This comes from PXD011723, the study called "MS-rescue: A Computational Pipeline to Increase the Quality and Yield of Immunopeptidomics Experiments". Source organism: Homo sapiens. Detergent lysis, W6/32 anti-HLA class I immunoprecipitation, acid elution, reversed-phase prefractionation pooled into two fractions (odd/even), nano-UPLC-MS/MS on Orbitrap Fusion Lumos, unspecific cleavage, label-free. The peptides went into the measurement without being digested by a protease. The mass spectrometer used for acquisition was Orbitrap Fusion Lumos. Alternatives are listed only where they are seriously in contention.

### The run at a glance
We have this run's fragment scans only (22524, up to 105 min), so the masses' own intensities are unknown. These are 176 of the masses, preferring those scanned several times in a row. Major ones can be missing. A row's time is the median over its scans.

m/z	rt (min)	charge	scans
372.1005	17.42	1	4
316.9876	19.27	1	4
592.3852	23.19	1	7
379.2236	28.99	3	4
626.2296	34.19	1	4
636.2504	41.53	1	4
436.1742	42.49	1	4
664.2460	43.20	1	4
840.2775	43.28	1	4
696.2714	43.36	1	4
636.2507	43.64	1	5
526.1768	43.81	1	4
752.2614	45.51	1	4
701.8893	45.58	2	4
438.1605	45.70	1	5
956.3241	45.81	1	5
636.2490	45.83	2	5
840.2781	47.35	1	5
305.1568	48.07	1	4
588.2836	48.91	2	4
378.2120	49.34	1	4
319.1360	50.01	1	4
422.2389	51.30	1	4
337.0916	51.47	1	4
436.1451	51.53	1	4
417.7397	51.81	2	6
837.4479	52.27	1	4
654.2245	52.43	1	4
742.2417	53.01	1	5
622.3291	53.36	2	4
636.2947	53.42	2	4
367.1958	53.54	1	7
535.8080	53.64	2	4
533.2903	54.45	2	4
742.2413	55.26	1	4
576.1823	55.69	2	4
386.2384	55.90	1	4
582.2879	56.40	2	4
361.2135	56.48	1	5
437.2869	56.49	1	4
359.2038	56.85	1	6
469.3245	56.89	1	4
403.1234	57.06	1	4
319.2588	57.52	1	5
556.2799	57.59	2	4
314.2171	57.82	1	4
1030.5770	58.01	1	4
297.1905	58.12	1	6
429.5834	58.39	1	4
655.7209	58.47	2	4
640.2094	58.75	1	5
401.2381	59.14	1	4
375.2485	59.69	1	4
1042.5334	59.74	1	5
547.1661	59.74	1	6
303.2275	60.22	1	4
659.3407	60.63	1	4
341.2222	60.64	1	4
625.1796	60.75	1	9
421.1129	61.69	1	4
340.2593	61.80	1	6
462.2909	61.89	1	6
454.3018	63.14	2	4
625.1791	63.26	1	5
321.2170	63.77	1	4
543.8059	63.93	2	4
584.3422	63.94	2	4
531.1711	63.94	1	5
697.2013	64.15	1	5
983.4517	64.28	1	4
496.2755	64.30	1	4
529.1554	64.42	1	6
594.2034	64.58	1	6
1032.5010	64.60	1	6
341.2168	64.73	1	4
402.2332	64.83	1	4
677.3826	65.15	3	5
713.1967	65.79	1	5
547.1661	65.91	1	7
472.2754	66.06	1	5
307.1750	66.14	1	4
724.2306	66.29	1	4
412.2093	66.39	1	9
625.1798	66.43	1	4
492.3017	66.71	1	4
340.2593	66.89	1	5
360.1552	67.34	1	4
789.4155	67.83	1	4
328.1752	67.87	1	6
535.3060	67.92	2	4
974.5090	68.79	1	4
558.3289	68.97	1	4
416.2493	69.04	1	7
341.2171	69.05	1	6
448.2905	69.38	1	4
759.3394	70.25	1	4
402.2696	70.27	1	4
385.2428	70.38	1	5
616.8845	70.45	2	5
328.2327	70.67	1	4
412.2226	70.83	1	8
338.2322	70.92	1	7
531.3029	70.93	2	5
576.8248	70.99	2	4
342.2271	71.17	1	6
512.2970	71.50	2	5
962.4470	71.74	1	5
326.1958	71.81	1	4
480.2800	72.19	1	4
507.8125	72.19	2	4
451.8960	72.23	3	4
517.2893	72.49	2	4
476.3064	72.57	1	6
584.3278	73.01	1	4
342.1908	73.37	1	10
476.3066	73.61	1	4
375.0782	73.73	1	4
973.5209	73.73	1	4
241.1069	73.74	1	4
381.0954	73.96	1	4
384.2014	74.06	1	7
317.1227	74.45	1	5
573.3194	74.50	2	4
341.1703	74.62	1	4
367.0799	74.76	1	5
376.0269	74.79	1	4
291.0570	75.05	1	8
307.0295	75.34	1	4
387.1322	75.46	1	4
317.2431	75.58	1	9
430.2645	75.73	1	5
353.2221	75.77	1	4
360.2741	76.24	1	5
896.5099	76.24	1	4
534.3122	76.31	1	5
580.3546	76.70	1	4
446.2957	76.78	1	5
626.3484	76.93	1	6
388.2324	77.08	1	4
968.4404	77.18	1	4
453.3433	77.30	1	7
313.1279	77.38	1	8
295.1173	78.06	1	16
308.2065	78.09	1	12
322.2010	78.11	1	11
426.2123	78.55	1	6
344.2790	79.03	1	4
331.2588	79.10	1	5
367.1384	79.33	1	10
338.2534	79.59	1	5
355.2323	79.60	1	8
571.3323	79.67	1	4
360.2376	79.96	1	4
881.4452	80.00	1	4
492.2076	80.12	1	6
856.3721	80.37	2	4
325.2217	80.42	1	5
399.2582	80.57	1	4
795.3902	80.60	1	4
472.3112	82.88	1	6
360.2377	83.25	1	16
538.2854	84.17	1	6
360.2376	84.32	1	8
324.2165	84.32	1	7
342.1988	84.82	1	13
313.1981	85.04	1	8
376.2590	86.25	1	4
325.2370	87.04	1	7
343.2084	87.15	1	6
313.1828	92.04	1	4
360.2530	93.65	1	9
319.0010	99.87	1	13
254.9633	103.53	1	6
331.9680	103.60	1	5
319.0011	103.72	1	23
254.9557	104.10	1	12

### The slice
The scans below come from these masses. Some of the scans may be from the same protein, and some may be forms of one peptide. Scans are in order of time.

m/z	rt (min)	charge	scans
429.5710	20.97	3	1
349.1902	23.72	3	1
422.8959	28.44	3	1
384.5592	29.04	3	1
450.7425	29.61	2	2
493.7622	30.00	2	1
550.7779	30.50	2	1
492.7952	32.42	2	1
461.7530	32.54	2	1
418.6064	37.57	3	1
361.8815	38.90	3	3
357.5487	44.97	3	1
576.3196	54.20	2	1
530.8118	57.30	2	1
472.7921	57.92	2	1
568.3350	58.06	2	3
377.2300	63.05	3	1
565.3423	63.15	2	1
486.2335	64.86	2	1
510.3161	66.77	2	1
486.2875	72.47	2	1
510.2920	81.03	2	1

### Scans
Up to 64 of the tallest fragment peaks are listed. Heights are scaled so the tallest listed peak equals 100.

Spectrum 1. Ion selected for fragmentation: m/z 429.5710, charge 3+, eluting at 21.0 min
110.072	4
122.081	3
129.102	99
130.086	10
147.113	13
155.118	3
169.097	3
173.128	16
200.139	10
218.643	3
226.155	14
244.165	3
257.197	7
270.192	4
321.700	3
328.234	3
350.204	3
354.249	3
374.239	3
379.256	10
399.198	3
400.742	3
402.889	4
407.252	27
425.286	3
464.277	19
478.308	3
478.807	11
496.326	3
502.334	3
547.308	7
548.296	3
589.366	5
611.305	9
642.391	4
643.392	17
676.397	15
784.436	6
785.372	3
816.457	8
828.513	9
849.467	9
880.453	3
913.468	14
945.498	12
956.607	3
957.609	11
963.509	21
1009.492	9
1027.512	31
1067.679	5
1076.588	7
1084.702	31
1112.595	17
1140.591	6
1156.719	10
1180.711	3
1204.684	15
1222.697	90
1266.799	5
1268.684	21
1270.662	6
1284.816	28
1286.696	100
ID: RLHGM[Oxidation]SSKNIK (high, 99%)
Fragment matches:
110.072	4	imm H
122.081	3	?
129.102	99	y1-H2O
130.086	10	y1-NH3
147.113	13	y1
155.118	3	?
169.097	3	?
173.128	16	?
200.139	10	?
218.643	3	?
226.155	14	?
244.165	3	?
257.197	7	?
270.192	4	b2
321.700	3	?
328.234	3	?
350.204	3	?
354.249	3	?
374.239	3	y3
379.256	10	a3
399.198	3	?
400.742	3	?
402.889	4	?
407.252	27	b3
425.286	3	?
464.277	19	b4
478.308	3	?
478.807	11	?
496.326	3	?
502.334	3	y4
547.308	7	b5-CH4SO
548.296	3	?
589.366	5	y5
611.305	9	b5
642.391	4	?
643.392	17	?
676.397	15	y6
784.436	6	?
785.372	3	b7
816.457	8	y8-CH4SO
828.513	9	?
849.467	9	b8-CH4SO
880.453	3	y8
913.468	14	b8
945.498	12	?
956.607	3	?
957.609	11	?
963.509	21	b9-CH4SO
1009.492	9	b9-H2O
1027.512	31	b9
1067.679	5	?
1076.588	7	b10-CH4SO
1084.702	31	?
1112.595	17	y10-H2O
1140.591	6	b10
1156.719	10	?
1180.711	3	?
1204.684	15	?
1222.697	90	?
1266.799	5	?
1268.684	21	?
1270.662	6	?
1284.816	28	?
1286.696	100	precursor

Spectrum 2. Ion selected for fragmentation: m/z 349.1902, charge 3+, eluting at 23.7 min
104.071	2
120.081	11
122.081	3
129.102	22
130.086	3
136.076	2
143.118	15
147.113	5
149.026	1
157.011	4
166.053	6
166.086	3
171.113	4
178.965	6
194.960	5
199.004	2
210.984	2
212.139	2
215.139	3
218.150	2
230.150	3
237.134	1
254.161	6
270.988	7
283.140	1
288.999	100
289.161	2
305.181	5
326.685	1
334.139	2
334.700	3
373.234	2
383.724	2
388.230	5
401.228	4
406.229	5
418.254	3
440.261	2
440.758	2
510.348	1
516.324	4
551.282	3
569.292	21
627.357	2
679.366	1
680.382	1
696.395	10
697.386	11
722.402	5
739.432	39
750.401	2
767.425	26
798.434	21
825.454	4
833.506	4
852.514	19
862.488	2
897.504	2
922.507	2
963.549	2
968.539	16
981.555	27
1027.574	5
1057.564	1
ID: RPRQTGALM[Oxidation] (fairly high, 90%)
Fragment matches:
104.071	2	?
120.081	11	?
122.081	3	?
129.102	22	?
130.086	3	?
136.076	2	?
143.118	15	?
147.113	5	?
149.026	1	?
157.011	4	?
166.053	6	y1
166.086	3	?
171.113	4	?
178.965	6	?
194.960	5	?
199.004	2	?
210.984	2	?
212.139	2	?
215.139	3	y2-CH4SO
218.150	2	?
230.150	3	?
237.134	1	b2-NH3
254.161	6	b2
270.988	7	?
283.140	1	?
288.999	100	?
289.161	2	?
305.181	5	?
326.685	1	?
334.139	2	?
334.700	3	?
373.234	2	?
383.724	2	?
388.230	5	?
401.228	4	?
406.229	5	?
418.254	3	?
440.261	2	?
440.758	2	b8++
510.348	1	?
516.324	4	?
551.282	3	?
569.292	21	?
627.357	2	?
679.366	1	b6-NH3
680.382	1	?
696.395	10	b6
697.386	11	?
722.402	5	?
739.432	39	a7
750.401	2	b7-NH3
767.425	26	b7
798.434	21	?
825.454	4	y8-CH4SO
833.506	4	?
852.514	19	?
862.488	2	?
897.504	2	?
922.507	2	?
963.549	2	?
968.539	16	?
981.555	27	?
1027.574	5	?
1057.564	1	?

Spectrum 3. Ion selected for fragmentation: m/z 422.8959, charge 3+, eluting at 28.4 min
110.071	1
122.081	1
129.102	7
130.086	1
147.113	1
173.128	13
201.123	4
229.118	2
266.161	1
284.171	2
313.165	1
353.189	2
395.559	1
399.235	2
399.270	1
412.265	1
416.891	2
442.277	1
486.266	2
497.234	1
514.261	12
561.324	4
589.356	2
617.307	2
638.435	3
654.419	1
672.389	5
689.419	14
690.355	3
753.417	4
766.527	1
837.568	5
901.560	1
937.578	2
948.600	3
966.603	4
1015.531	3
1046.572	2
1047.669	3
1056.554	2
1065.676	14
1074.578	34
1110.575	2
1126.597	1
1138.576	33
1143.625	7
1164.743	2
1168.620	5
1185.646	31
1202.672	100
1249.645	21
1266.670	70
ID: RLEDM[Oxidation]FRRK (fairly high, 90%)
Fragment matches:
110.071	1	?
122.081	1	?
129.102	7	y1-H2O
130.086	1	y1-NH3
147.113	1	y1
173.128	13	?
201.123	4	?
229.118	2	?
266.161	1	?
284.171	2	?
313.165	1	?
353.189	2	?
395.559	1	?
399.235	2	b3
399.270	1	?
412.265	1	?
416.891	2	precursor-H2O+++
442.277	1	?
486.266	2	a4
497.234	1	b4-NH3
514.261	12	b4
561.324	4	?
589.356	2	y4-NH3
617.307	2	?
638.435	3	?
654.419	1	?
672.389	5	?
689.419	14	y5-CH4SO
690.355	3	?
753.417	4	y5
766.527	1	?
837.568	5	?
901.560	1	?
937.578	2	?
948.600	3	?
966.603	4	?
1015.531	3	?
1046.572	2	y8-CH4SO
1047.669	3	?
1056.554	2	?
1065.676	14	?
1074.578	34	?
1110.575	2	y8
1126.597	1	?
1138.576	33	?
1143.625	7	?
1164.743	2	?
1168.620	5	?
1185.646	31	?
1202.672	100	?
1249.645	21	?
1266.670	70	precursor

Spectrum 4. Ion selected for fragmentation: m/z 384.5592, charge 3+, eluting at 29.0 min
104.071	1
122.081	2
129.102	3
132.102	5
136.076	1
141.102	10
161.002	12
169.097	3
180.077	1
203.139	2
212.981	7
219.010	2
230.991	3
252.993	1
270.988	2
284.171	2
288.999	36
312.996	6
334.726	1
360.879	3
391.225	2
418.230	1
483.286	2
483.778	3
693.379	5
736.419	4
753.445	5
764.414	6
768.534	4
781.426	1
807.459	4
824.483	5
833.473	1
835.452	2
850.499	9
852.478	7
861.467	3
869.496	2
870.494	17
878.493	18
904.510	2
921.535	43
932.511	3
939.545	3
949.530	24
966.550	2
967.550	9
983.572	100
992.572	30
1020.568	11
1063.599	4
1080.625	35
ID: APPTRRAQAAL (high, 99%)
Fragment matches:
104.071	1	?
122.081	2	?
129.102	3	?
132.102	5	y1
136.076	1	?
141.102	10	a2
161.002	12	?
169.097	3	b2
180.077	1	?
203.139	2	y2
212.981	7	?
219.010	2	?
230.991	3	?
252.993	1	?
270.988	2	?
284.171	2	?
288.999	36	?
312.996	6	?
334.726	1	?
360.879	3	y10+++
391.225	2	?
418.230	1	?
483.286	2	y9-H2O++
483.778	3	y9-NH3++
693.379	5	?
736.419	4	?
753.445	5	?
764.414	6	?
768.534	4	?
781.426	1	?
807.459	4	?
824.483	5	?
833.473	1	?
835.452	2	?
850.499	9	a8
852.478	7	?
861.467	3	b8-NH3
869.496	2	y8-NH3
870.494	17	?
878.493	18	b8
904.510	2	?
921.535	43	a9
932.511	3	b9-NH3
939.545	3	?
949.530	24	b9
966.550	2	y9-NH3
967.550	9	?
983.572	100	y9
992.572	30	a10
1020.568	11	b10
1063.599	4	y10-NH3
1080.625	35	y10

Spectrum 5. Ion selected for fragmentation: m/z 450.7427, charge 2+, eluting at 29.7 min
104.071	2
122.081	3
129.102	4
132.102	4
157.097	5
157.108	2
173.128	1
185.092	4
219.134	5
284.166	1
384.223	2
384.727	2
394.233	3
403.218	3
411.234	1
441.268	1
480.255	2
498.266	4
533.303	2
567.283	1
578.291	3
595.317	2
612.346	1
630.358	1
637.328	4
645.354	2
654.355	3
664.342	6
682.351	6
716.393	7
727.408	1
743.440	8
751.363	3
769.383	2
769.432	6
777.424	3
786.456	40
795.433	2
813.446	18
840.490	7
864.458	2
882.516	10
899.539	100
ID: SPAKNPSSL (high, 99%)
Fragment matches:
104.071	2	?
122.081	3	?
129.102	4	?
132.102	4	y1
157.097	5	a2
157.108	2	?
173.128	1	?
185.092	4	b2
219.134	5	y2
284.166	1	?
384.223	2	b4
384.727	2	?
394.233	3	?
403.218	3	y4
411.234	1	internal PAKN
441.268	1	?
480.255	2	b5-H2O
498.266	4	b5
533.303	2	?
567.283	1	?
578.291	3	b6-NH3
595.317	2	b6
612.346	1	?
630.358	1	?
637.328	4	?
645.354	2	y6
654.355	3	a7
664.342	6	b7-H2O
682.351	6	b7
716.393	7	y7
727.408	1	?
743.440	8	?
751.363	3	?
769.383	2	b8
769.432	6	?
777.424	3	?
786.456	40	?
795.433	2	y8-H2O
813.446	18	y8
840.490	7	?
864.458	2	?
882.516	10	?
899.539	100	?

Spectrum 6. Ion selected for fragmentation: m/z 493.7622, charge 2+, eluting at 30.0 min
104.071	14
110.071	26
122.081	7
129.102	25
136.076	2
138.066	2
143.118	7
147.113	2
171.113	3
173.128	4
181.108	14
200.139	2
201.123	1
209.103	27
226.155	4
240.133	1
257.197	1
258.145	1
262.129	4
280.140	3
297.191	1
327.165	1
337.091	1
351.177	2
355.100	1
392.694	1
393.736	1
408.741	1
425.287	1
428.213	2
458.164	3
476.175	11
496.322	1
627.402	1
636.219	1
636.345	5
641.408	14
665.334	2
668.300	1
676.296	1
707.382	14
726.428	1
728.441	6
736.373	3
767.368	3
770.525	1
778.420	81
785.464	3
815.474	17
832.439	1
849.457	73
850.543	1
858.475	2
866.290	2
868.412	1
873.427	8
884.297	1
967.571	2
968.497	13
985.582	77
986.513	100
ID: HAAAYRNAL (high, 99%)
Fragment matches:
104.071	14	?
110.071	26	imm H
122.081	7	?
129.102	25	?
136.076	2	imm Y
138.066	2	?
143.118	7	?
147.113	2	?
171.113	3	?
173.128	4	?
181.108	14	a2
200.139	2	?
201.123	1	?
209.103	27	b2
226.155	4	?
240.133	1	?
257.197	1	?
258.145	1	?
262.129	4	b3-H2O
280.140	3	b3
297.191	1	?
327.165	1	?
337.091	1	?
351.177	2	b4
355.100	1	?
392.694	1	b7++
393.736	1	?
408.741	1	?
425.287	1	?
428.213	2	b8++
458.164	3	?
476.175	11	?
496.322	1	?
627.402	1	?
636.219	1	?
636.345	5	y5
641.408	14	?
665.334	2	?
668.300	1	?
676.296	1	?
707.382	14	y6
726.428	1	?
728.441	6	?
736.373	3	?
767.368	3	?
770.525	1	?
778.420	81	y7
785.464	3	?
815.474	17	?
832.439	1	?
849.457	73	y8
850.543	1	?
858.475	2	?
866.290	2	?
868.412	1	?
873.427	8	?
884.297	1	?
967.571	2	?
968.497	13	?
985.582	77	?
986.513	100	precursor

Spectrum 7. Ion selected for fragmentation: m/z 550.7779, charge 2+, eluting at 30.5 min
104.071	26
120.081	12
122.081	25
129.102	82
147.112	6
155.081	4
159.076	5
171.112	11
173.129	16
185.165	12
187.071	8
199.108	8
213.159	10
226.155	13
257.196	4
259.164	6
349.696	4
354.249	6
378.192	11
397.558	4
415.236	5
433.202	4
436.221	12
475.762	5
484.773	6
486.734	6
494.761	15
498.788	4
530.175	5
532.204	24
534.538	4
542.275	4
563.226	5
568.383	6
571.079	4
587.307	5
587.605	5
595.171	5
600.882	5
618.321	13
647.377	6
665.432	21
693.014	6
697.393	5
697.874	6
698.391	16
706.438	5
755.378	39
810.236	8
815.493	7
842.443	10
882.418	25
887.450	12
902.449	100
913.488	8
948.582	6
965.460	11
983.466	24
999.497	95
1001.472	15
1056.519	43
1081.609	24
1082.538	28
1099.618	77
ID: TPFHRDQTV (high, 99%)
Fragment matches:
104.071	26	?
120.081	12	imm F
122.081	25	?
129.102	82	?
147.112	6	?
155.081	4	?
159.076	5	?
171.112	11	a2
173.129	16	?
185.165	12	?
187.071	8	?
199.108	8	b2
213.159	10	?
226.155	13	?
257.196	4	?
259.164	6	?
349.696	4	?
354.249	6	?
378.192	11	y6++
397.558	4	?
415.236	5	?
433.202	4	b7-NH3++
436.221	12	?
475.762	5	?
484.773	6	?
486.734	6	?
494.761	15	?
498.788	4	?
530.175	5	?
532.204	24	?
534.538	4	?
542.275	4	?
563.226	5	?
568.383	6	?
571.079	4	?
587.307	5	?
587.605	5	?
595.171	5	?
600.882	5	?
618.321	13	y5
647.377	6	?
665.432	21	?
693.014	6	?
697.393	5	?
697.874	6	?
698.391	16	?
706.438	5	?
755.378	39	y6
810.236	8	?
815.493	7	?
842.443	10	?
882.418	25	b7
887.450	12	?
902.449	100	y7
913.488	8	?
948.582	6	?
965.460	11	b8-H2O
983.466	24	b8
999.497	95	y8
1001.472	15	?
1056.519	43	?
1081.609	24	?
1082.538	28	?
1099.618	77	?

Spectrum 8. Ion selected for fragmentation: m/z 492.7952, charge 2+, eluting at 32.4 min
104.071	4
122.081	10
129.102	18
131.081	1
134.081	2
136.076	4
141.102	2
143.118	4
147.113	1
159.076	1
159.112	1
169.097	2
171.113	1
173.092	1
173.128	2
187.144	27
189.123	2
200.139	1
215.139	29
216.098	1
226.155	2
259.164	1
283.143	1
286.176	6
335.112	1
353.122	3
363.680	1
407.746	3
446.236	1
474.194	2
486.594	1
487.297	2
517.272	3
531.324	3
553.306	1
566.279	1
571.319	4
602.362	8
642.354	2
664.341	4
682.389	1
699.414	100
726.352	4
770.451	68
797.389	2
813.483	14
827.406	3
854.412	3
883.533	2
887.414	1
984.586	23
ID: TLAPAIRDK (high, 99%)
Fragment matches:
104.071	4	?
122.081	10	?
129.102	18	y1-H2O
131.081	1	?
134.081	2	?
136.076	4	?
141.102	2	internal AP-CO
143.118	4	?
147.113	1	y1
159.076	1	?
159.112	1	?
169.097	2	internal AP
171.113	1	?
173.092	1	?
173.128	2	?
187.144	27	a2
189.123	2	?
200.139	1	?
215.139	29	b2
216.098	1	?
226.155	2	?
259.164	1	?
283.143	1	?
286.176	6	b3
335.112	1	?
353.122	3	?
363.680	1	?
407.746	3	?
446.236	1	?
474.194	2	?
486.594	1	?
487.297	2	?
517.272	3	?
531.324	3	y4
553.306	1	internal PAIRD
566.279	1	?
571.319	4	?
602.362	8	y5
642.354	2	?
664.341	4	?
682.389	1	y6-NH3
699.414	100	y6
726.352	4	?
770.451	68	y7
797.389	2	?
813.483	14	?
827.406	3	?
854.412	3	?
883.533	2	y8
887.414	1	?
984.586	23	precursor

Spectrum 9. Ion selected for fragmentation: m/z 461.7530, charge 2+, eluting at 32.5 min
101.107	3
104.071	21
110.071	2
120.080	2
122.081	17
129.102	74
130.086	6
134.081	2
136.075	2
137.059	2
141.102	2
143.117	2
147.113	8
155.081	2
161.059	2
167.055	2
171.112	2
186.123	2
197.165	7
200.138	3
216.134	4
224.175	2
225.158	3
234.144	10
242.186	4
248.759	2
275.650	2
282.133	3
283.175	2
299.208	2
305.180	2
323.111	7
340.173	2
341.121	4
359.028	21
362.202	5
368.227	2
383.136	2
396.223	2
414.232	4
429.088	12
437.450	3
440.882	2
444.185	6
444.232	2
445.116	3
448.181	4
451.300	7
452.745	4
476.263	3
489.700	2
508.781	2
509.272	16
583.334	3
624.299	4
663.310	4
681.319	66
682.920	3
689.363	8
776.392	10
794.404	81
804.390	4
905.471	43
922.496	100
ID: KLGDFGASK (high, 99%)
Fragment matches:
101.107	3	a1
104.071	21	?
110.071	2	?
120.080	2	imm F
122.081	17	?
129.102	74	y1-H2O
130.086	6	y1-NH3
134.081	2	?
136.075	2	?
137.059	2	?
141.102	2	?
143.117	2	?
147.113	8	y1
155.081	2	?
161.059	2	?
167.055	2	?
171.112	2	?
186.123	2	?
197.165	7	?
200.138	3	?
216.134	4	y2-H2O
224.175	2	b2-H2O
225.158	3	b2-NH3
234.144	10	y2
242.186	4	b2
248.759	2	?
275.650	2	?
282.133	3	?
283.175	2	?
299.208	2	b3
305.180	2	y3
323.111	7	?
340.173	2	?
341.121	4	?
359.028	21	?
362.202	5	y4
368.227	2	?
383.136	2	?
396.223	2	b4-H2O
414.232	4	b4
429.088	12	?
437.450	3	?
440.882	2	?
444.185	6	?
444.232	2	?
445.116	3	?
448.181	4	?
451.300	7	?
452.745	4	precursor-H2O++
476.263	3	?
489.700	2	?
508.781	2	?
509.272	16	y5
583.334	3	?
624.299	4	y6
663.310	4	y7-H2O
681.319	66	y7
682.920	3	?
689.363	8	b7
776.392	10	b8
794.404	81	y8
804.390	4	?
905.471	43	?
922.496	100	precursor

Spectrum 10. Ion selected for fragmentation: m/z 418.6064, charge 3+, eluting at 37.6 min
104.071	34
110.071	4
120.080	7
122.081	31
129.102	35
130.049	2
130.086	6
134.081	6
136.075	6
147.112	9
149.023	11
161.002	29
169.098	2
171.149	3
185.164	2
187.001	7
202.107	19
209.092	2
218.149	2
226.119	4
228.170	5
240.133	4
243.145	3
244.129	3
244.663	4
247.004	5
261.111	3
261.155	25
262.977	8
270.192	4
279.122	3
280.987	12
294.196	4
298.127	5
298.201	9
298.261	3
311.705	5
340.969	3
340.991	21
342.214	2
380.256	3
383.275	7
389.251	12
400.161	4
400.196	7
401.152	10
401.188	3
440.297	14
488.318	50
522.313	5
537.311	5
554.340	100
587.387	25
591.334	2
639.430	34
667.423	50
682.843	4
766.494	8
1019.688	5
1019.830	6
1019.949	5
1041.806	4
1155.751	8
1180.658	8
ID: RLLGNLVVKNK (high, 99%)
Fragment matches:
104.071	34	?
110.071	4	?
120.080	7	?
122.081	31	?
129.102	35	y1-H2O
130.049	2	?
130.086	6	y1-NH3
134.081	6	?
136.075	6	?
147.112	9	y1
149.023	11	?
161.002	29	?
169.098	2	?
171.149	3	?
185.164	2	?
187.001	7	?
202.107	19	?
209.092	2	?
218.149	2	?
226.119	4	?
228.170	5	internal VK
240.133	4	?
243.145	3	y2-H2O
244.129	3	y2-NH3
244.663	4	y4++
247.004	5	?
261.111	3	?
261.155	25	y2
262.977	8	?
270.192	4	b2
279.122	3	?
280.987	12	?
294.196	4	y5++
298.127	5	?
298.201	9	?
298.261	3	?
311.705	5	?
340.969	3	?
340.991	21	?
342.214	2	internal VKN
380.256	3	?
383.275	7	b3
389.251	12	y3
400.161	4	?
400.196	7	?
401.152	10	?
401.188	3	?
440.297	14	b4
488.318	50	y4
522.313	5	?
537.311	5	b5-NH3
554.340	100	b5
587.387	25	y5
591.334	2	?
639.430	34	a6
667.423	50	b6
682.843	4	?
766.494	8	b7
1019.688	5	?
1019.830	6	?
1019.949	5	?
1041.806	4	?
1155.751	8	?
1180.658	8	?

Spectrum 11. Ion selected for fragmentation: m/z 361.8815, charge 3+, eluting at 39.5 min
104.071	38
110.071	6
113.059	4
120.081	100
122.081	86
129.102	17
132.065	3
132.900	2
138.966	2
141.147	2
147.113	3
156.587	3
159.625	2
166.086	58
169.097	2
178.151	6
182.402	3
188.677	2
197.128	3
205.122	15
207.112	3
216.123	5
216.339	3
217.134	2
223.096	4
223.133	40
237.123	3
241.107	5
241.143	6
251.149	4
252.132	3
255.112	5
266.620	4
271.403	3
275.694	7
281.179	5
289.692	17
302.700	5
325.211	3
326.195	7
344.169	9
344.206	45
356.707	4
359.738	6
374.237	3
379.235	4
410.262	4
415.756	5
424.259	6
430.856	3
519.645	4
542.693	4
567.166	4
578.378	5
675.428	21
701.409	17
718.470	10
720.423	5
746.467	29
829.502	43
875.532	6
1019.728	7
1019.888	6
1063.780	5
ID: KPRVPPATAF (high, 99%)
Fragment matches:
104.071	38	?
110.071	6	?
113.059	4	?
120.081	100	imm F
122.081	86	?
129.102	17	?
132.065	3	?
132.900	2	?
138.966	2	?
141.147	2	?
147.113	3	?
156.587	3	?
159.625	2	?
166.086	58	y1
169.097	2	?
178.151	6	?
182.402	3	?
188.677	2	?
197.128	3	?
205.122	15	?
207.112	3	?
216.123	5	?
216.339	3	?
217.134	2	?
223.096	4	?
223.133	40	?
237.123	3	y2
241.107	5	?
241.143	6	?
251.149	4	?
252.132	3	?
255.112	5	?
266.620	4	?
271.403	3	?
275.694	7	?
281.179	5	b5-NH3++
289.692	17	b5++
302.700	5	?
325.211	3	?
326.195	7	?
344.169	9	?
344.206	45	?
356.707	4	?
359.738	6	?
374.237	3	?
379.235	4	?
410.262	4	?
415.756	5	?
424.259	6	b8++
430.856	3	?
519.645	4	?
542.693	4	?
567.166	4	?
578.378	5	b5
675.428	21	b6
701.409	17	?
718.470	10	a7
720.423	5	?
746.467	29	b7
829.502	43	b8-H2O
875.532	6	?
1019.728	7	?
1019.888	6	?
1063.780	5	?

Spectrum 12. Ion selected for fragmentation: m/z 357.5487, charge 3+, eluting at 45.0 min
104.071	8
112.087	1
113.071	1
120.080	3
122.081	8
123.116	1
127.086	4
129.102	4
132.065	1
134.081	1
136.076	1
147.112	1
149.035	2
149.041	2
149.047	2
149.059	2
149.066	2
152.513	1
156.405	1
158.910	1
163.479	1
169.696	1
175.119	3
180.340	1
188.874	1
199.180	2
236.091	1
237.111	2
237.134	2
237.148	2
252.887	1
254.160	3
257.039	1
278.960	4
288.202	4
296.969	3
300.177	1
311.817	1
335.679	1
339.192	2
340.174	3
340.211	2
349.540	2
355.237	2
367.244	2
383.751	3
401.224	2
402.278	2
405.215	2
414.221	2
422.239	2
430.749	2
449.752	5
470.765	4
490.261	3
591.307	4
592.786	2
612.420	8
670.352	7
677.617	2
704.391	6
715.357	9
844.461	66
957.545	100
ID: IPRITSDRL (fairly high, 85%); PRITSDRLL (very low, 15%)
Different peptides fit this precursor.
Fragment matches, taking the likeliest candidate:
104.071	8	?
112.087	1	imm R-NH3
113.071	1	?
120.080	3	?
122.081	8	?
123.116	1	?
127.086	4	?
129.102	4	?
132.065	1	?
134.081	1	?
136.076	1	?
147.112	1	?
149.035	2	?
149.041	2	?
149.047	2	?
149.059	2	?
149.066	2	?
152.513	1	?
156.405	1	?
158.910	1	?
163.479	1	?
169.696	1	?
175.119	3	b3-H2O++
180.340	1	?
188.874	1	?
199.180	2	?
236.091	1	?
237.111	2	?
237.134	2	?
237.148	2	?
252.887	1	?
254.160	3	?
257.039	1	?
278.960	4	?
288.202	4	y2
296.969	3	?
300.177	1	?
311.817	1	?
335.679	1	?
339.192	2	?
340.174	3	?
340.211	2	?
349.540	2	?
355.237	2	?
367.244	2	b3
383.751	3	?
401.224	2	?
402.278	2	?
405.215	2	?
414.221	2	?
422.239	2	y7-NH3++
430.749	2	y7++
449.752	5	?
470.765	4	y8-NH3++
490.261	3	y4
591.307	4	y5
592.786	2	?
612.420	8	?
670.352	7	internal PRITSD
677.617	2	?
704.391	6	y6
715.357	9	?
844.461	66	?
957.545	100	y8

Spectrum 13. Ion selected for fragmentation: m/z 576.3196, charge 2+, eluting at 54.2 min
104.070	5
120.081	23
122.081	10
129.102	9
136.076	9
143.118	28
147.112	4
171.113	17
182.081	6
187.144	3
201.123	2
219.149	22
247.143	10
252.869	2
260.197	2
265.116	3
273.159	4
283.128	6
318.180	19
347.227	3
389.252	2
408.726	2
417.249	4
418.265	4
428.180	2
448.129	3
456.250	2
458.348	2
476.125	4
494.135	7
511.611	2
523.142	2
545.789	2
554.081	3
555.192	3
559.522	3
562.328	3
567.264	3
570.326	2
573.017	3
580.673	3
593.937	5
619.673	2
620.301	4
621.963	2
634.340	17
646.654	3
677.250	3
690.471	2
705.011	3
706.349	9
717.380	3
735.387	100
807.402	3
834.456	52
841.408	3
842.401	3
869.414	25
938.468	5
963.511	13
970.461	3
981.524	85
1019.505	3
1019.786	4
ID: AVFVTSEASLK (high, 99%)
Fragment matches:
104.070	5	?
120.081	23	imm F
122.081	10	?
129.102	9	y1-H2O
136.076	9	?
143.118	28	a2
147.112	4	y1
171.113	17	b2
182.081	6	?
187.144	3	?
201.123	2	internal VT
219.149	22	internal VF-CO
247.143	10	internal VF
252.869	2	?
260.197	2	y2
265.116	3	?
273.159	4	?
283.128	6	?
318.180	19	b3
347.227	3	y3
389.252	2	a4
408.726	2	y8-H2O++
417.249	4	b4
418.265	4	y4
428.180	2	?
448.129	3	?
456.250	2	?
458.348	2	?
476.125	4	?
494.135	7	?
511.611	2	?
523.142	2	?
545.789	2	?
554.081	3	?
555.192	3	?
559.522	3	?
562.328	3	?
567.264	3	?
570.326	2	?
573.017	3	?
580.673	3	?
593.937	5	?
619.673	2	?
620.301	4	?
621.963	2	?
634.340	17	y6
646.654	3	?
677.250	3	?
690.471	2	?
705.011	3	?
706.349	9	?
717.380	3	y7-H2O
735.387	100	y7
807.402	3	?
834.456	52	y8
841.408	3	?
842.401	3	?
869.414	25	?
938.468	5	?
963.511	13	y9-H2O
970.461	3	?
981.524	85	y9
1019.505	3	?
1019.786	4	?

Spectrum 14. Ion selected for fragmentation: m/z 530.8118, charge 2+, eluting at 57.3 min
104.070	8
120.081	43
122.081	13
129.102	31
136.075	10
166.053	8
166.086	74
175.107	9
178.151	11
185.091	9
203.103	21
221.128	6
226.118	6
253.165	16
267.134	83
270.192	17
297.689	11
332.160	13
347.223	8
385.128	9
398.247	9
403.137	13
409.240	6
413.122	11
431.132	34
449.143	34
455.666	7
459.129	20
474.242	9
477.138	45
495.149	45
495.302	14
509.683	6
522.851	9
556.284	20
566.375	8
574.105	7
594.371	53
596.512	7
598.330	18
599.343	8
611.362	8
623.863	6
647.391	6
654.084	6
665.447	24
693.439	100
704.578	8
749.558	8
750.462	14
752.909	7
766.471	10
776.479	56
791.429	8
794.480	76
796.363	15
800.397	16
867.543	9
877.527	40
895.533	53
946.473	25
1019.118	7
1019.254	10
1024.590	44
ID: IRPQVVTTF (high, 99%)
Fragment matches:
104.070	8	?
120.081	43	imm F
122.081	13	?
129.102	31	?
136.075	10	?
166.053	8	?
166.086	74	y1
175.107	9	internal TT-CO
178.151	11	?
185.091	9	internal TT-H2O
203.103	21	internal TT
221.128	6	?
226.118	6	internal PQ
253.165	16	b2-NH3
267.134	83	y2
270.192	17	b2
297.689	11	b5++
332.160	13	?
347.223	8	b6++
385.128	9	?
398.247	9	?
403.137	13	?
409.240	6	?
413.122	11	?
431.132	34	?
449.143	34	?
455.666	7	?
459.129	20	?
474.242	9	?
477.138	45	?
495.149	45	?
495.302	14	b4
509.683	6	?
522.851	9	?
556.284	20	?
566.375	8	a5
574.105	7	?
594.371	53	b5
596.512	7	?
598.330	18	?
599.343	8	?
611.362	8	?
623.863	6	?
647.391	6	?
654.084	6	?
665.447	24	a6
693.439	100	b6
704.578	8	?
749.558	8	?
750.462	14	?
752.909	7	?
766.471	10	?
776.479	56	b7-H2O
791.429	8	y7
794.480	76	b7
796.363	15	?
800.397	16	?
867.543	9	a8
877.527	40	b8-H2O
895.533	53	b8
946.473	25	?
1019.118	7	?
1019.254	10	?
1024.590	44	?

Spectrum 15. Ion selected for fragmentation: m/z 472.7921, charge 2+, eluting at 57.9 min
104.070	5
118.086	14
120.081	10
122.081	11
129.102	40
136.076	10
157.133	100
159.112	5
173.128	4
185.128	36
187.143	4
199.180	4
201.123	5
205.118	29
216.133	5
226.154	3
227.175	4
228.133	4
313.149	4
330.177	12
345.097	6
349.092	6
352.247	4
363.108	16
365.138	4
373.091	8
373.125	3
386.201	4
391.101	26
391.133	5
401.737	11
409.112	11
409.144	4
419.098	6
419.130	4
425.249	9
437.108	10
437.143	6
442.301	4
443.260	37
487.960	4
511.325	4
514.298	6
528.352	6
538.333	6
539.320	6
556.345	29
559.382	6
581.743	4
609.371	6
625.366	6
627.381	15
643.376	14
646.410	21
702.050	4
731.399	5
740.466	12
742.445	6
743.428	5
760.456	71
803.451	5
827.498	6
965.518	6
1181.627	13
ID: ALNSKILSV (high, 99%)
Fragment matches:
104.070	5	?
118.086	14	y1
120.081	10	?
122.081	11	?
129.102	40	?
136.076	10	?
157.133	100	a2
159.112	5	?
173.128	4	internal LS-CO
185.128	36	b2
187.143	4	?
199.180	4	internal IL-CO
201.123	5	internal LS
205.118	29	y2
216.133	5	internal SK
226.154	3	?
227.175	4	internal IL
228.133	4	internal LN
313.149	4	?
330.177	12	internal NSK
345.097	6	?
349.092	6	?
352.247	4	?
363.108	16	?
365.138	4	?
373.091	8	?
373.125	3	?
386.201	4	b4
391.101	26	?
391.133	5	?
401.737	11	?
409.112	11	?
409.144	4	?
419.098	6	?
419.130	4	?
425.249	9	?
437.108	10	?
437.143	6	?
442.301	4	internal SKIL
443.260	37	internal LNSK
487.960	4	?
511.325	4	?
514.298	6	b5
528.352	6	?
538.333	6	?
539.320	6	?
556.345	29	?
559.382	6	y5
581.743	4	?
609.371	6	b6-H2O
625.366	6	?
627.381	15	b6
643.376	14	?
646.410	21	y6
702.050	4	?
731.399	5	?
740.466	12	b7
742.445	6	y7-H2O
743.428	5	y7-NH3
760.456	71	y7
803.451	5	?
827.498	6	b8
965.518	6	?
1181.627	13	?

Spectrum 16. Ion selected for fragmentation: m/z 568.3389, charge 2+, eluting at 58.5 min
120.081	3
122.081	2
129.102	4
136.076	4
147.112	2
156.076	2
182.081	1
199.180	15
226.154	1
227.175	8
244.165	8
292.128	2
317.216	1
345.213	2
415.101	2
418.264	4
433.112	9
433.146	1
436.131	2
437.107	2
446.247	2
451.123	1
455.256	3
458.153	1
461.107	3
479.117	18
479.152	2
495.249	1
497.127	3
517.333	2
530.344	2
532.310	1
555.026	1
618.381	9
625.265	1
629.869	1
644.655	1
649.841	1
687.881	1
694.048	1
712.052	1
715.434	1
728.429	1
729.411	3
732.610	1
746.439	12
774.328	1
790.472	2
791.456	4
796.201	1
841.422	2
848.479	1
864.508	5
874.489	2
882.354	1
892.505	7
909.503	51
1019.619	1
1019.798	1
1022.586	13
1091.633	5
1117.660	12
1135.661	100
ID: ILYQTVTGLK (high, 99%)
Fragment matches:
120.081	3	?
122.081	2	?
129.102	4	y1-H2O
136.076	4	imm Y
147.112	2	y1
156.076	2	?
182.081	1	?
199.180	15	a2
226.154	1	?
227.175	8	b2
244.165	8	?
292.128	2	?
317.216	1	y3
345.213	2	?
415.101	2	?
418.264	4	y4
433.112	9	?
433.146	1	?
436.131	2	?
437.107	2	?
446.247	2	y8-H2O++
451.123	1	?
455.256	3	y8++
458.153	1	?
461.107	3	?
479.117	18	?
479.152	2	?
495.249	1	?
497.127	3	?
517.333	2	y5
530.344	2	?
532.310	1	?
555.026	1	?
618.381	9	y6
625.265	1	?
629.869	1	?
644.655	1	?
649.841	1	?
687.881	1	?
694.048	1	?
712.052	1	?
715.434	1	?
728.429	1	y7-H2O
729.411	3	y7-NH3
732.610	1	?
746.439	12	y7
774.328	1	?
790.472	2	?
791.456	4	?
796.201	1	?
841.422	2	?
848.479	1	?
864.508	5	?
874.489	2	?
882.354	1	?
892.505	7	?
909.503	51	y8
1019.619	1	?
1019.798	1	?
1022.586	13	y9
1091.633	5	?
1117.660	12	?
1135.661	100	?
Probable co-eluting peptide: RILFFNTPK (2+), giving 244.17 [y2]; 345.21 [y3]; 530.34 [b4]; 791.46 [b6]; 892.51 [b7]

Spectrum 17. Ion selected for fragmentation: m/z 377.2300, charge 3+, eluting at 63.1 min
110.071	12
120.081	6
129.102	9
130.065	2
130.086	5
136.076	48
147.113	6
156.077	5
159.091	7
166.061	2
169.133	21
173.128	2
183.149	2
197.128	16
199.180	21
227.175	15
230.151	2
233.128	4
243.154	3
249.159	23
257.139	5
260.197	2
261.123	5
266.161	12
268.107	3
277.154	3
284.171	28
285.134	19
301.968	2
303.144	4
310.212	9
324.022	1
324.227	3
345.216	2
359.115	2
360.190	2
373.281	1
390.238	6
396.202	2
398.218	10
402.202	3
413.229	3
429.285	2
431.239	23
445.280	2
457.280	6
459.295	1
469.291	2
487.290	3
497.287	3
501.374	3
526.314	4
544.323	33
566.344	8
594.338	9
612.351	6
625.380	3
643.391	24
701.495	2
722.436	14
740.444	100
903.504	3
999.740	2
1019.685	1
ID: ILYPVIFHK (high, 99%)
Fragment matches:
110.071	12	imm H
120.081	6	imm F
129.102	9	y1-H2O
130.065	2	?
130.086	5	y1-NH3
136.076	48	imm Y
147.113	6	y1
156.077	5	?
159.091	7	?
166.061	2	?
169.133	21	internal PV-CO
173.128	2	?
183.149	2	?
197.128	16	internal PV
199.180	21	a2
227.175	15	b2
230.151	2	?
233.128	4	internal YP-CO
243.154	3	?
249.159	23	internal LY-CO
257.139	5	internal FH-CO
260.197	2	?
261.123	5	internal YP
266.161	12	y2-H2O
268.107	3	?
277.154	3	internal LY
284.171	28	y2
285.134	19	internal FH
301.968	2	?
303.144	4	?
310.212	9	internal PVI
324.022	1	?
324.227	3	?
345.216	2	?
359.115	2	?
360.190	2	internal YPV
373.281	1	?
390.238	6	b3
396.202	2	?
398.218	10	internal IFH
402.202	3	?
413.229	3	y3-H2O
429.285	2	?
431.239	23	y3
445.280	2	?
457.280	6	internal PVIF
459.295	1	a4
469.291	2	?
487.290	3	b4
497.287	3	internal VIFH
501.374	3	?
526.314	4	y4-H2O
544.323	33	y4
566.344	8	?
594.338	9	internal PVIFH
612.351	6	?
625.380	3	?
643.391	24	y5
701.495	2	?
722.436	14	?
740.444	100	y6
903.504	3	y7
999.740	2	?
1019.685	1	?

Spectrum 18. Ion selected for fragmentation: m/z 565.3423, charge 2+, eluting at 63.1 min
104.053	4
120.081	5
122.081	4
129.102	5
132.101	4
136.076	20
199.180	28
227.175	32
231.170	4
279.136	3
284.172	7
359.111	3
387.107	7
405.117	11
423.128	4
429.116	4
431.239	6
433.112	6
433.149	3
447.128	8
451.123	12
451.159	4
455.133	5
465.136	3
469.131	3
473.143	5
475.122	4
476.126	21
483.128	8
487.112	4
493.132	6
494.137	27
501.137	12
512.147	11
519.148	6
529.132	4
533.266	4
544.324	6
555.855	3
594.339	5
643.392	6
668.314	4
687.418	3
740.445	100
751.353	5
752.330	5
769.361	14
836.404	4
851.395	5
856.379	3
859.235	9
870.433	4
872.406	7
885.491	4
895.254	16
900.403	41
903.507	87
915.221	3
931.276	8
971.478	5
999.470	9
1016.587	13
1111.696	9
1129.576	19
The same neutral mass as scan 17, in a different charge state and at about the same time. Recurring here: that scan's b2, y2, y3, y4, y5, y6 and y7.
ID: ILYPVIFHK (high, 99%)
Fragment matches:
104.053	4	?
120.081	5	imm F
122.081	4	?
129.102	5	y1-H2O
132.101	4	?
136.076	20	imm Y
199.180	28	a2
227.175	32	b2
231.170	4	?
279.136	3	?
284.172	7	y2
359.111	3	?
387.107	7	?
405.117	11	?
423.128	4	?
429.116	4	?
431.239	6	y3
433.112	6	?
433.149	3	?
447.128	8	?
451.123	12	?
451.159	4	?
455.133	5	?
465.136	3	?
469.131	3	?
473.143	5	?
475.122	4	?
476.126	21	?
483.128	8	?
487.112	4	?
493.132	6	?
494.137	27	?
501.137	12	?
512.147	11	?
519.148	6	?
529.132	4	?
533.266	4	?
544.324	6	y4
555.855	3	?
594.339	5	internal PVIFH
643.392	6	y5
668.314	4	?
687.418	3	?
740.445	100	y6
751.353	5	?
752.330	5	?
769.361	14	?
836.404	4	?
851.395	5	?
856.379	3	?
859.235	9	?
870.433	4	?
872.406	7	?
885.491	4	?
895.254	16	?
900.403	41	?
903.507	87	y7
915.221	3	?
931.276	8	?
971.478	5	?
999.470	9	?
1016.587	13	y8
1111.696	9	?
1129.576	19	?

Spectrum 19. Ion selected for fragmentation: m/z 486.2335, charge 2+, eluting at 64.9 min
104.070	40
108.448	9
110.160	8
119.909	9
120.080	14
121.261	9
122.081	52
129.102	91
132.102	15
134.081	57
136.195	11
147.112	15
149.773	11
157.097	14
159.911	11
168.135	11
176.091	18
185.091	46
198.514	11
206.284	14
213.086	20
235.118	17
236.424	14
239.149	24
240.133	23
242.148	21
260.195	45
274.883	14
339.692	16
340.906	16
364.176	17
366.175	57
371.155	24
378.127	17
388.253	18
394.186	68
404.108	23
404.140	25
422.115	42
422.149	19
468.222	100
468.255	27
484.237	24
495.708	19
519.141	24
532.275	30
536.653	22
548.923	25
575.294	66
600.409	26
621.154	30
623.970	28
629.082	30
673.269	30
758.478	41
ID: no confident match

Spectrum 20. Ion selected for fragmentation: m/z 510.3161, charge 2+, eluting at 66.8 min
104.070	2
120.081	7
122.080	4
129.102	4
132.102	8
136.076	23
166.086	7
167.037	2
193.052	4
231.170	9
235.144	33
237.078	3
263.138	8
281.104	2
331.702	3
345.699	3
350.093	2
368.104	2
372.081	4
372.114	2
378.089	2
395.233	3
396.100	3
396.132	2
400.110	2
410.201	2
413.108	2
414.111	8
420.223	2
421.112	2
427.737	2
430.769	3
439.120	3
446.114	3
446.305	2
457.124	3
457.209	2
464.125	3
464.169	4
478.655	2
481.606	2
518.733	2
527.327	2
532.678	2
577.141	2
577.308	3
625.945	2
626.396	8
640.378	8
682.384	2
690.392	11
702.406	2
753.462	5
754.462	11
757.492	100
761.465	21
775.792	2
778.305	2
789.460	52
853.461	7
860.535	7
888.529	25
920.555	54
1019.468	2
ID: VYGTRLVVL (high, 99%)
Fragment matches:
104.070	2	?
120.081	7	?
122.080	4	?
129.102	4	?
132.102	8	y1
136.076	23	imm Y
166.086	7	?
167.037	2	?
193.052	4	?
231.170	9	y2
235.144	33	a2
237.078	3	?
263.138	8	b2
281.104	2	?
331.702	3	?
345.699	3	b6++
350.093	2	?
368.104	2	?
372.081	4	?
372.114	2	?
378.089	2	?
395.233	3	b7++
396.100	3	?
396.132	2	?
400.110	2	?
410.201	2	?
413.108	2	?
414.111	8	?
420.223	2	?
421.112	2	?
427.737	2	?
430.769	3	?
439.120	3	?
446.114	3	?
446.305	2	?
457.124	3	?
457.209	2	?
464.125	3	?
464.169	4	?
478.655	2	?
481.606	2	?
518.733	2	?
527.327	2	?
532.678	2	?
577.141	2	?
577.308	3	b5
625.945	2	?
626.396	8	?
640.378	8	?
682.384	2	?
690.392	11	b6
702.406	2	?
753.462	5	?
754.462	11	?
757.492	100	y7
761.465	21	a7
775.792	2	?
778.305	2	?
789.460	52	b7
853.461	7	?
860.535	7	a8
888.529	25	b8
920.555	54	y8
1019.468	2	?

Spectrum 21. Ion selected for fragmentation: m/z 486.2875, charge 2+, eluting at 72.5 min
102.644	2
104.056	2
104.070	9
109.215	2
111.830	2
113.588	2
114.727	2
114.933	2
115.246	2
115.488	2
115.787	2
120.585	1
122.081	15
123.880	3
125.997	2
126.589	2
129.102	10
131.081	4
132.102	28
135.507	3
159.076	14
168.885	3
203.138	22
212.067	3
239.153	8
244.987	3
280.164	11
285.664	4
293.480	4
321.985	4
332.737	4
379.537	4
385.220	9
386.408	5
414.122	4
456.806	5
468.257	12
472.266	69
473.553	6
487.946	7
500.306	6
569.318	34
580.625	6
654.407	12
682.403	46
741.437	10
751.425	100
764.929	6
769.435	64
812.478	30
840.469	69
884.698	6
ID: RPAFPLSAL (high, 99%)
Fragment matches:
102.644	2	?
104.056	2	?
104.070	9	?
109.215	2	?
111.830	2	?
113.588	2	?
114.727	2	?
114.933	2	?
115.246	2	?
115.488	2	?
115.787	2	?
120.585	1	?
122.081	15	?
123.880	3	?
125.997	2	?
126.589	2	?
129.102	10	?
131.081	4	internal SA-CO
132.102	28	y1
135.507	3	?
159.076	14	internal SA
168.885	3	?
203.138	22	y2
212.067	3	?
239.153	8	?
244.987	3	?
280.164	11	?
285.664	4	?
293.480	4	?
321.985	4	?
332.737	4	?
379.537	4	?
385.220	9	b7++
386.408	5	?
414.122	4	?
456.806	5	?
468.257	12	?
472.266	69	b4
473.553	6	?
487.946	7	?
500.306	6	y5
569.318	34	b5
580.625	6	?
654.407	12	a6
682.403	46	b6
741.437	10	a7
751.425	100	b7-H2O
764.929	6	?
769.435	64	b7
812.478	30	a8
840.469	69	b8
884.698	6	?

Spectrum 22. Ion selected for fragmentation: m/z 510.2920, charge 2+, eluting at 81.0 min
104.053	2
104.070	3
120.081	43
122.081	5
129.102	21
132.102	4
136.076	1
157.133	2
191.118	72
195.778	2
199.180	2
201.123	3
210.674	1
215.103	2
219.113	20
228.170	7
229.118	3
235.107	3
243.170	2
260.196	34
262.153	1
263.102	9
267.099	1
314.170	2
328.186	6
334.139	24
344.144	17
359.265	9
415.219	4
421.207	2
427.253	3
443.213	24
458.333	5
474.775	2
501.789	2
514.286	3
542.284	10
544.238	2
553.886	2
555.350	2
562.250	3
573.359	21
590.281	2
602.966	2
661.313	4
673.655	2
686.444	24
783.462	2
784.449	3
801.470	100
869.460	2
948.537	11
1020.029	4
ID: AFDLDVVKL (high, 99%)
Fragment matches:
104.053	2	?
104.070	3	?
120.081	43	imm F
122.081	5	?
129.102	21	?
132.102	4	y1
136.076	1	?
157.133	2	?
191.118	72	a2
195.778	2	?
199.180	2	?
201.123	3	internal DL-CO
210.674	1	?
215.103	2	internal DV
219.113	20	b2
228.170	7	internal VK
229.118	3	internal DL
235.107	3	internal FD-CO
243.170	2	y2-NH3
260.196	34	y2
262.153	1	?
263.102	9	internal FD
267.099	1	?
314.170	2	internal DVV
328.186	6	internal LDV
334.139	24	b3
344.144	17	internal DLD
359.265	9	y3
415.219	4	?
421.207	2	?
427.253	3	internal LDVV
443.213	24	internal DLDV
458.333	5	y4
474.775	2	y8++
501.789	2	?
514.286	3	?
542.284	10	?
544.238	2	b5-H2O
553.886	2	?
555.350	2	y5-H2O
562.250	3	b5
573.359	21	y5
590.281	2	?
602.966	2	?
661.313	4	b6
673.655	2	?
686.444	24	y6
783.462	2	y7-H2O
784.449	3	y7-NH3
801.470	100	y7
869.460	2	?
948.537	11	y8
1020.029	4	?

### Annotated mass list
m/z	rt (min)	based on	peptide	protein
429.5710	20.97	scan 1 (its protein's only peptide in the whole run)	RLHGM[Oxidation]SSKNIK	GPATCH2 (rests on one peptide)
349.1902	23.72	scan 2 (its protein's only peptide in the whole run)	RPRQTGALM[Oxidation]	DNTT (rests on one peptide)
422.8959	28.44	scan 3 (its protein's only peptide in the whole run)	RLEDM[Oxidation]FRRK	DDX55 (rests on one peptide)
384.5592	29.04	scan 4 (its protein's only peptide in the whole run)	APPTRRAQAAL	LINC02693 (rests on one peptide)
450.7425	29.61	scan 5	SPAKNPSSL	DDX24
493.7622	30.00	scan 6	HAAAYRNAL	UQCRC2
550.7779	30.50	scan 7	TPFHRDQTV	MYB
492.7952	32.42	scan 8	TLAPAIRDK	DDX24
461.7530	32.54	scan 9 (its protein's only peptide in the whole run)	KLGDFGASK	MAP3K2 (or a close relative) (rests on one peptide)
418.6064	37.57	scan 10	RLLGNLVVKNK	TELO2
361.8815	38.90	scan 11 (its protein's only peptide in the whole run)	KPRVPPATAF	MTR (rests on one peptide)
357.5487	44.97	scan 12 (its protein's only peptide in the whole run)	IPRITSDRL	DPYSL2 (or a close relative) (rests on one peptide)
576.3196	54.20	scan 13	AVFVTSEASLK	ZSWIM3
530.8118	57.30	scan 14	IRPQVVTTF	CPSF1
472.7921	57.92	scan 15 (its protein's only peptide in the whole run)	ALNSKILSV	ANKRD27 (rests on one peptide)
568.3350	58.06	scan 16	ILYQTVTGLK	RIOK1
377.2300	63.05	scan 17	ILYPVIFHK	SNAPC3
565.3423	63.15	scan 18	ILYPVIFHK	SNAPC3
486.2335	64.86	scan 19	no label	-
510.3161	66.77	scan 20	VYGTRLVVL	CPSF1
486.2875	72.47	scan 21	RPAFPLSAL	UBASH3A
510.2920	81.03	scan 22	AFDLDVVKL	SF3A1

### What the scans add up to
- Scans 5 and 8: 2 peptides of ATP-dependent RNA helicase DDX24 (DDX24, Q9GZR7). These scans cover residues 60-68 and 222-230 of its 859 residues.
- Scans 14 and 20: 2 peptides of Cleavage and polyadenylation specificity factor subunit 1 (CPSF1, Q10570). These scans cover residues 154-162 and 519-527 of its 1443 residues.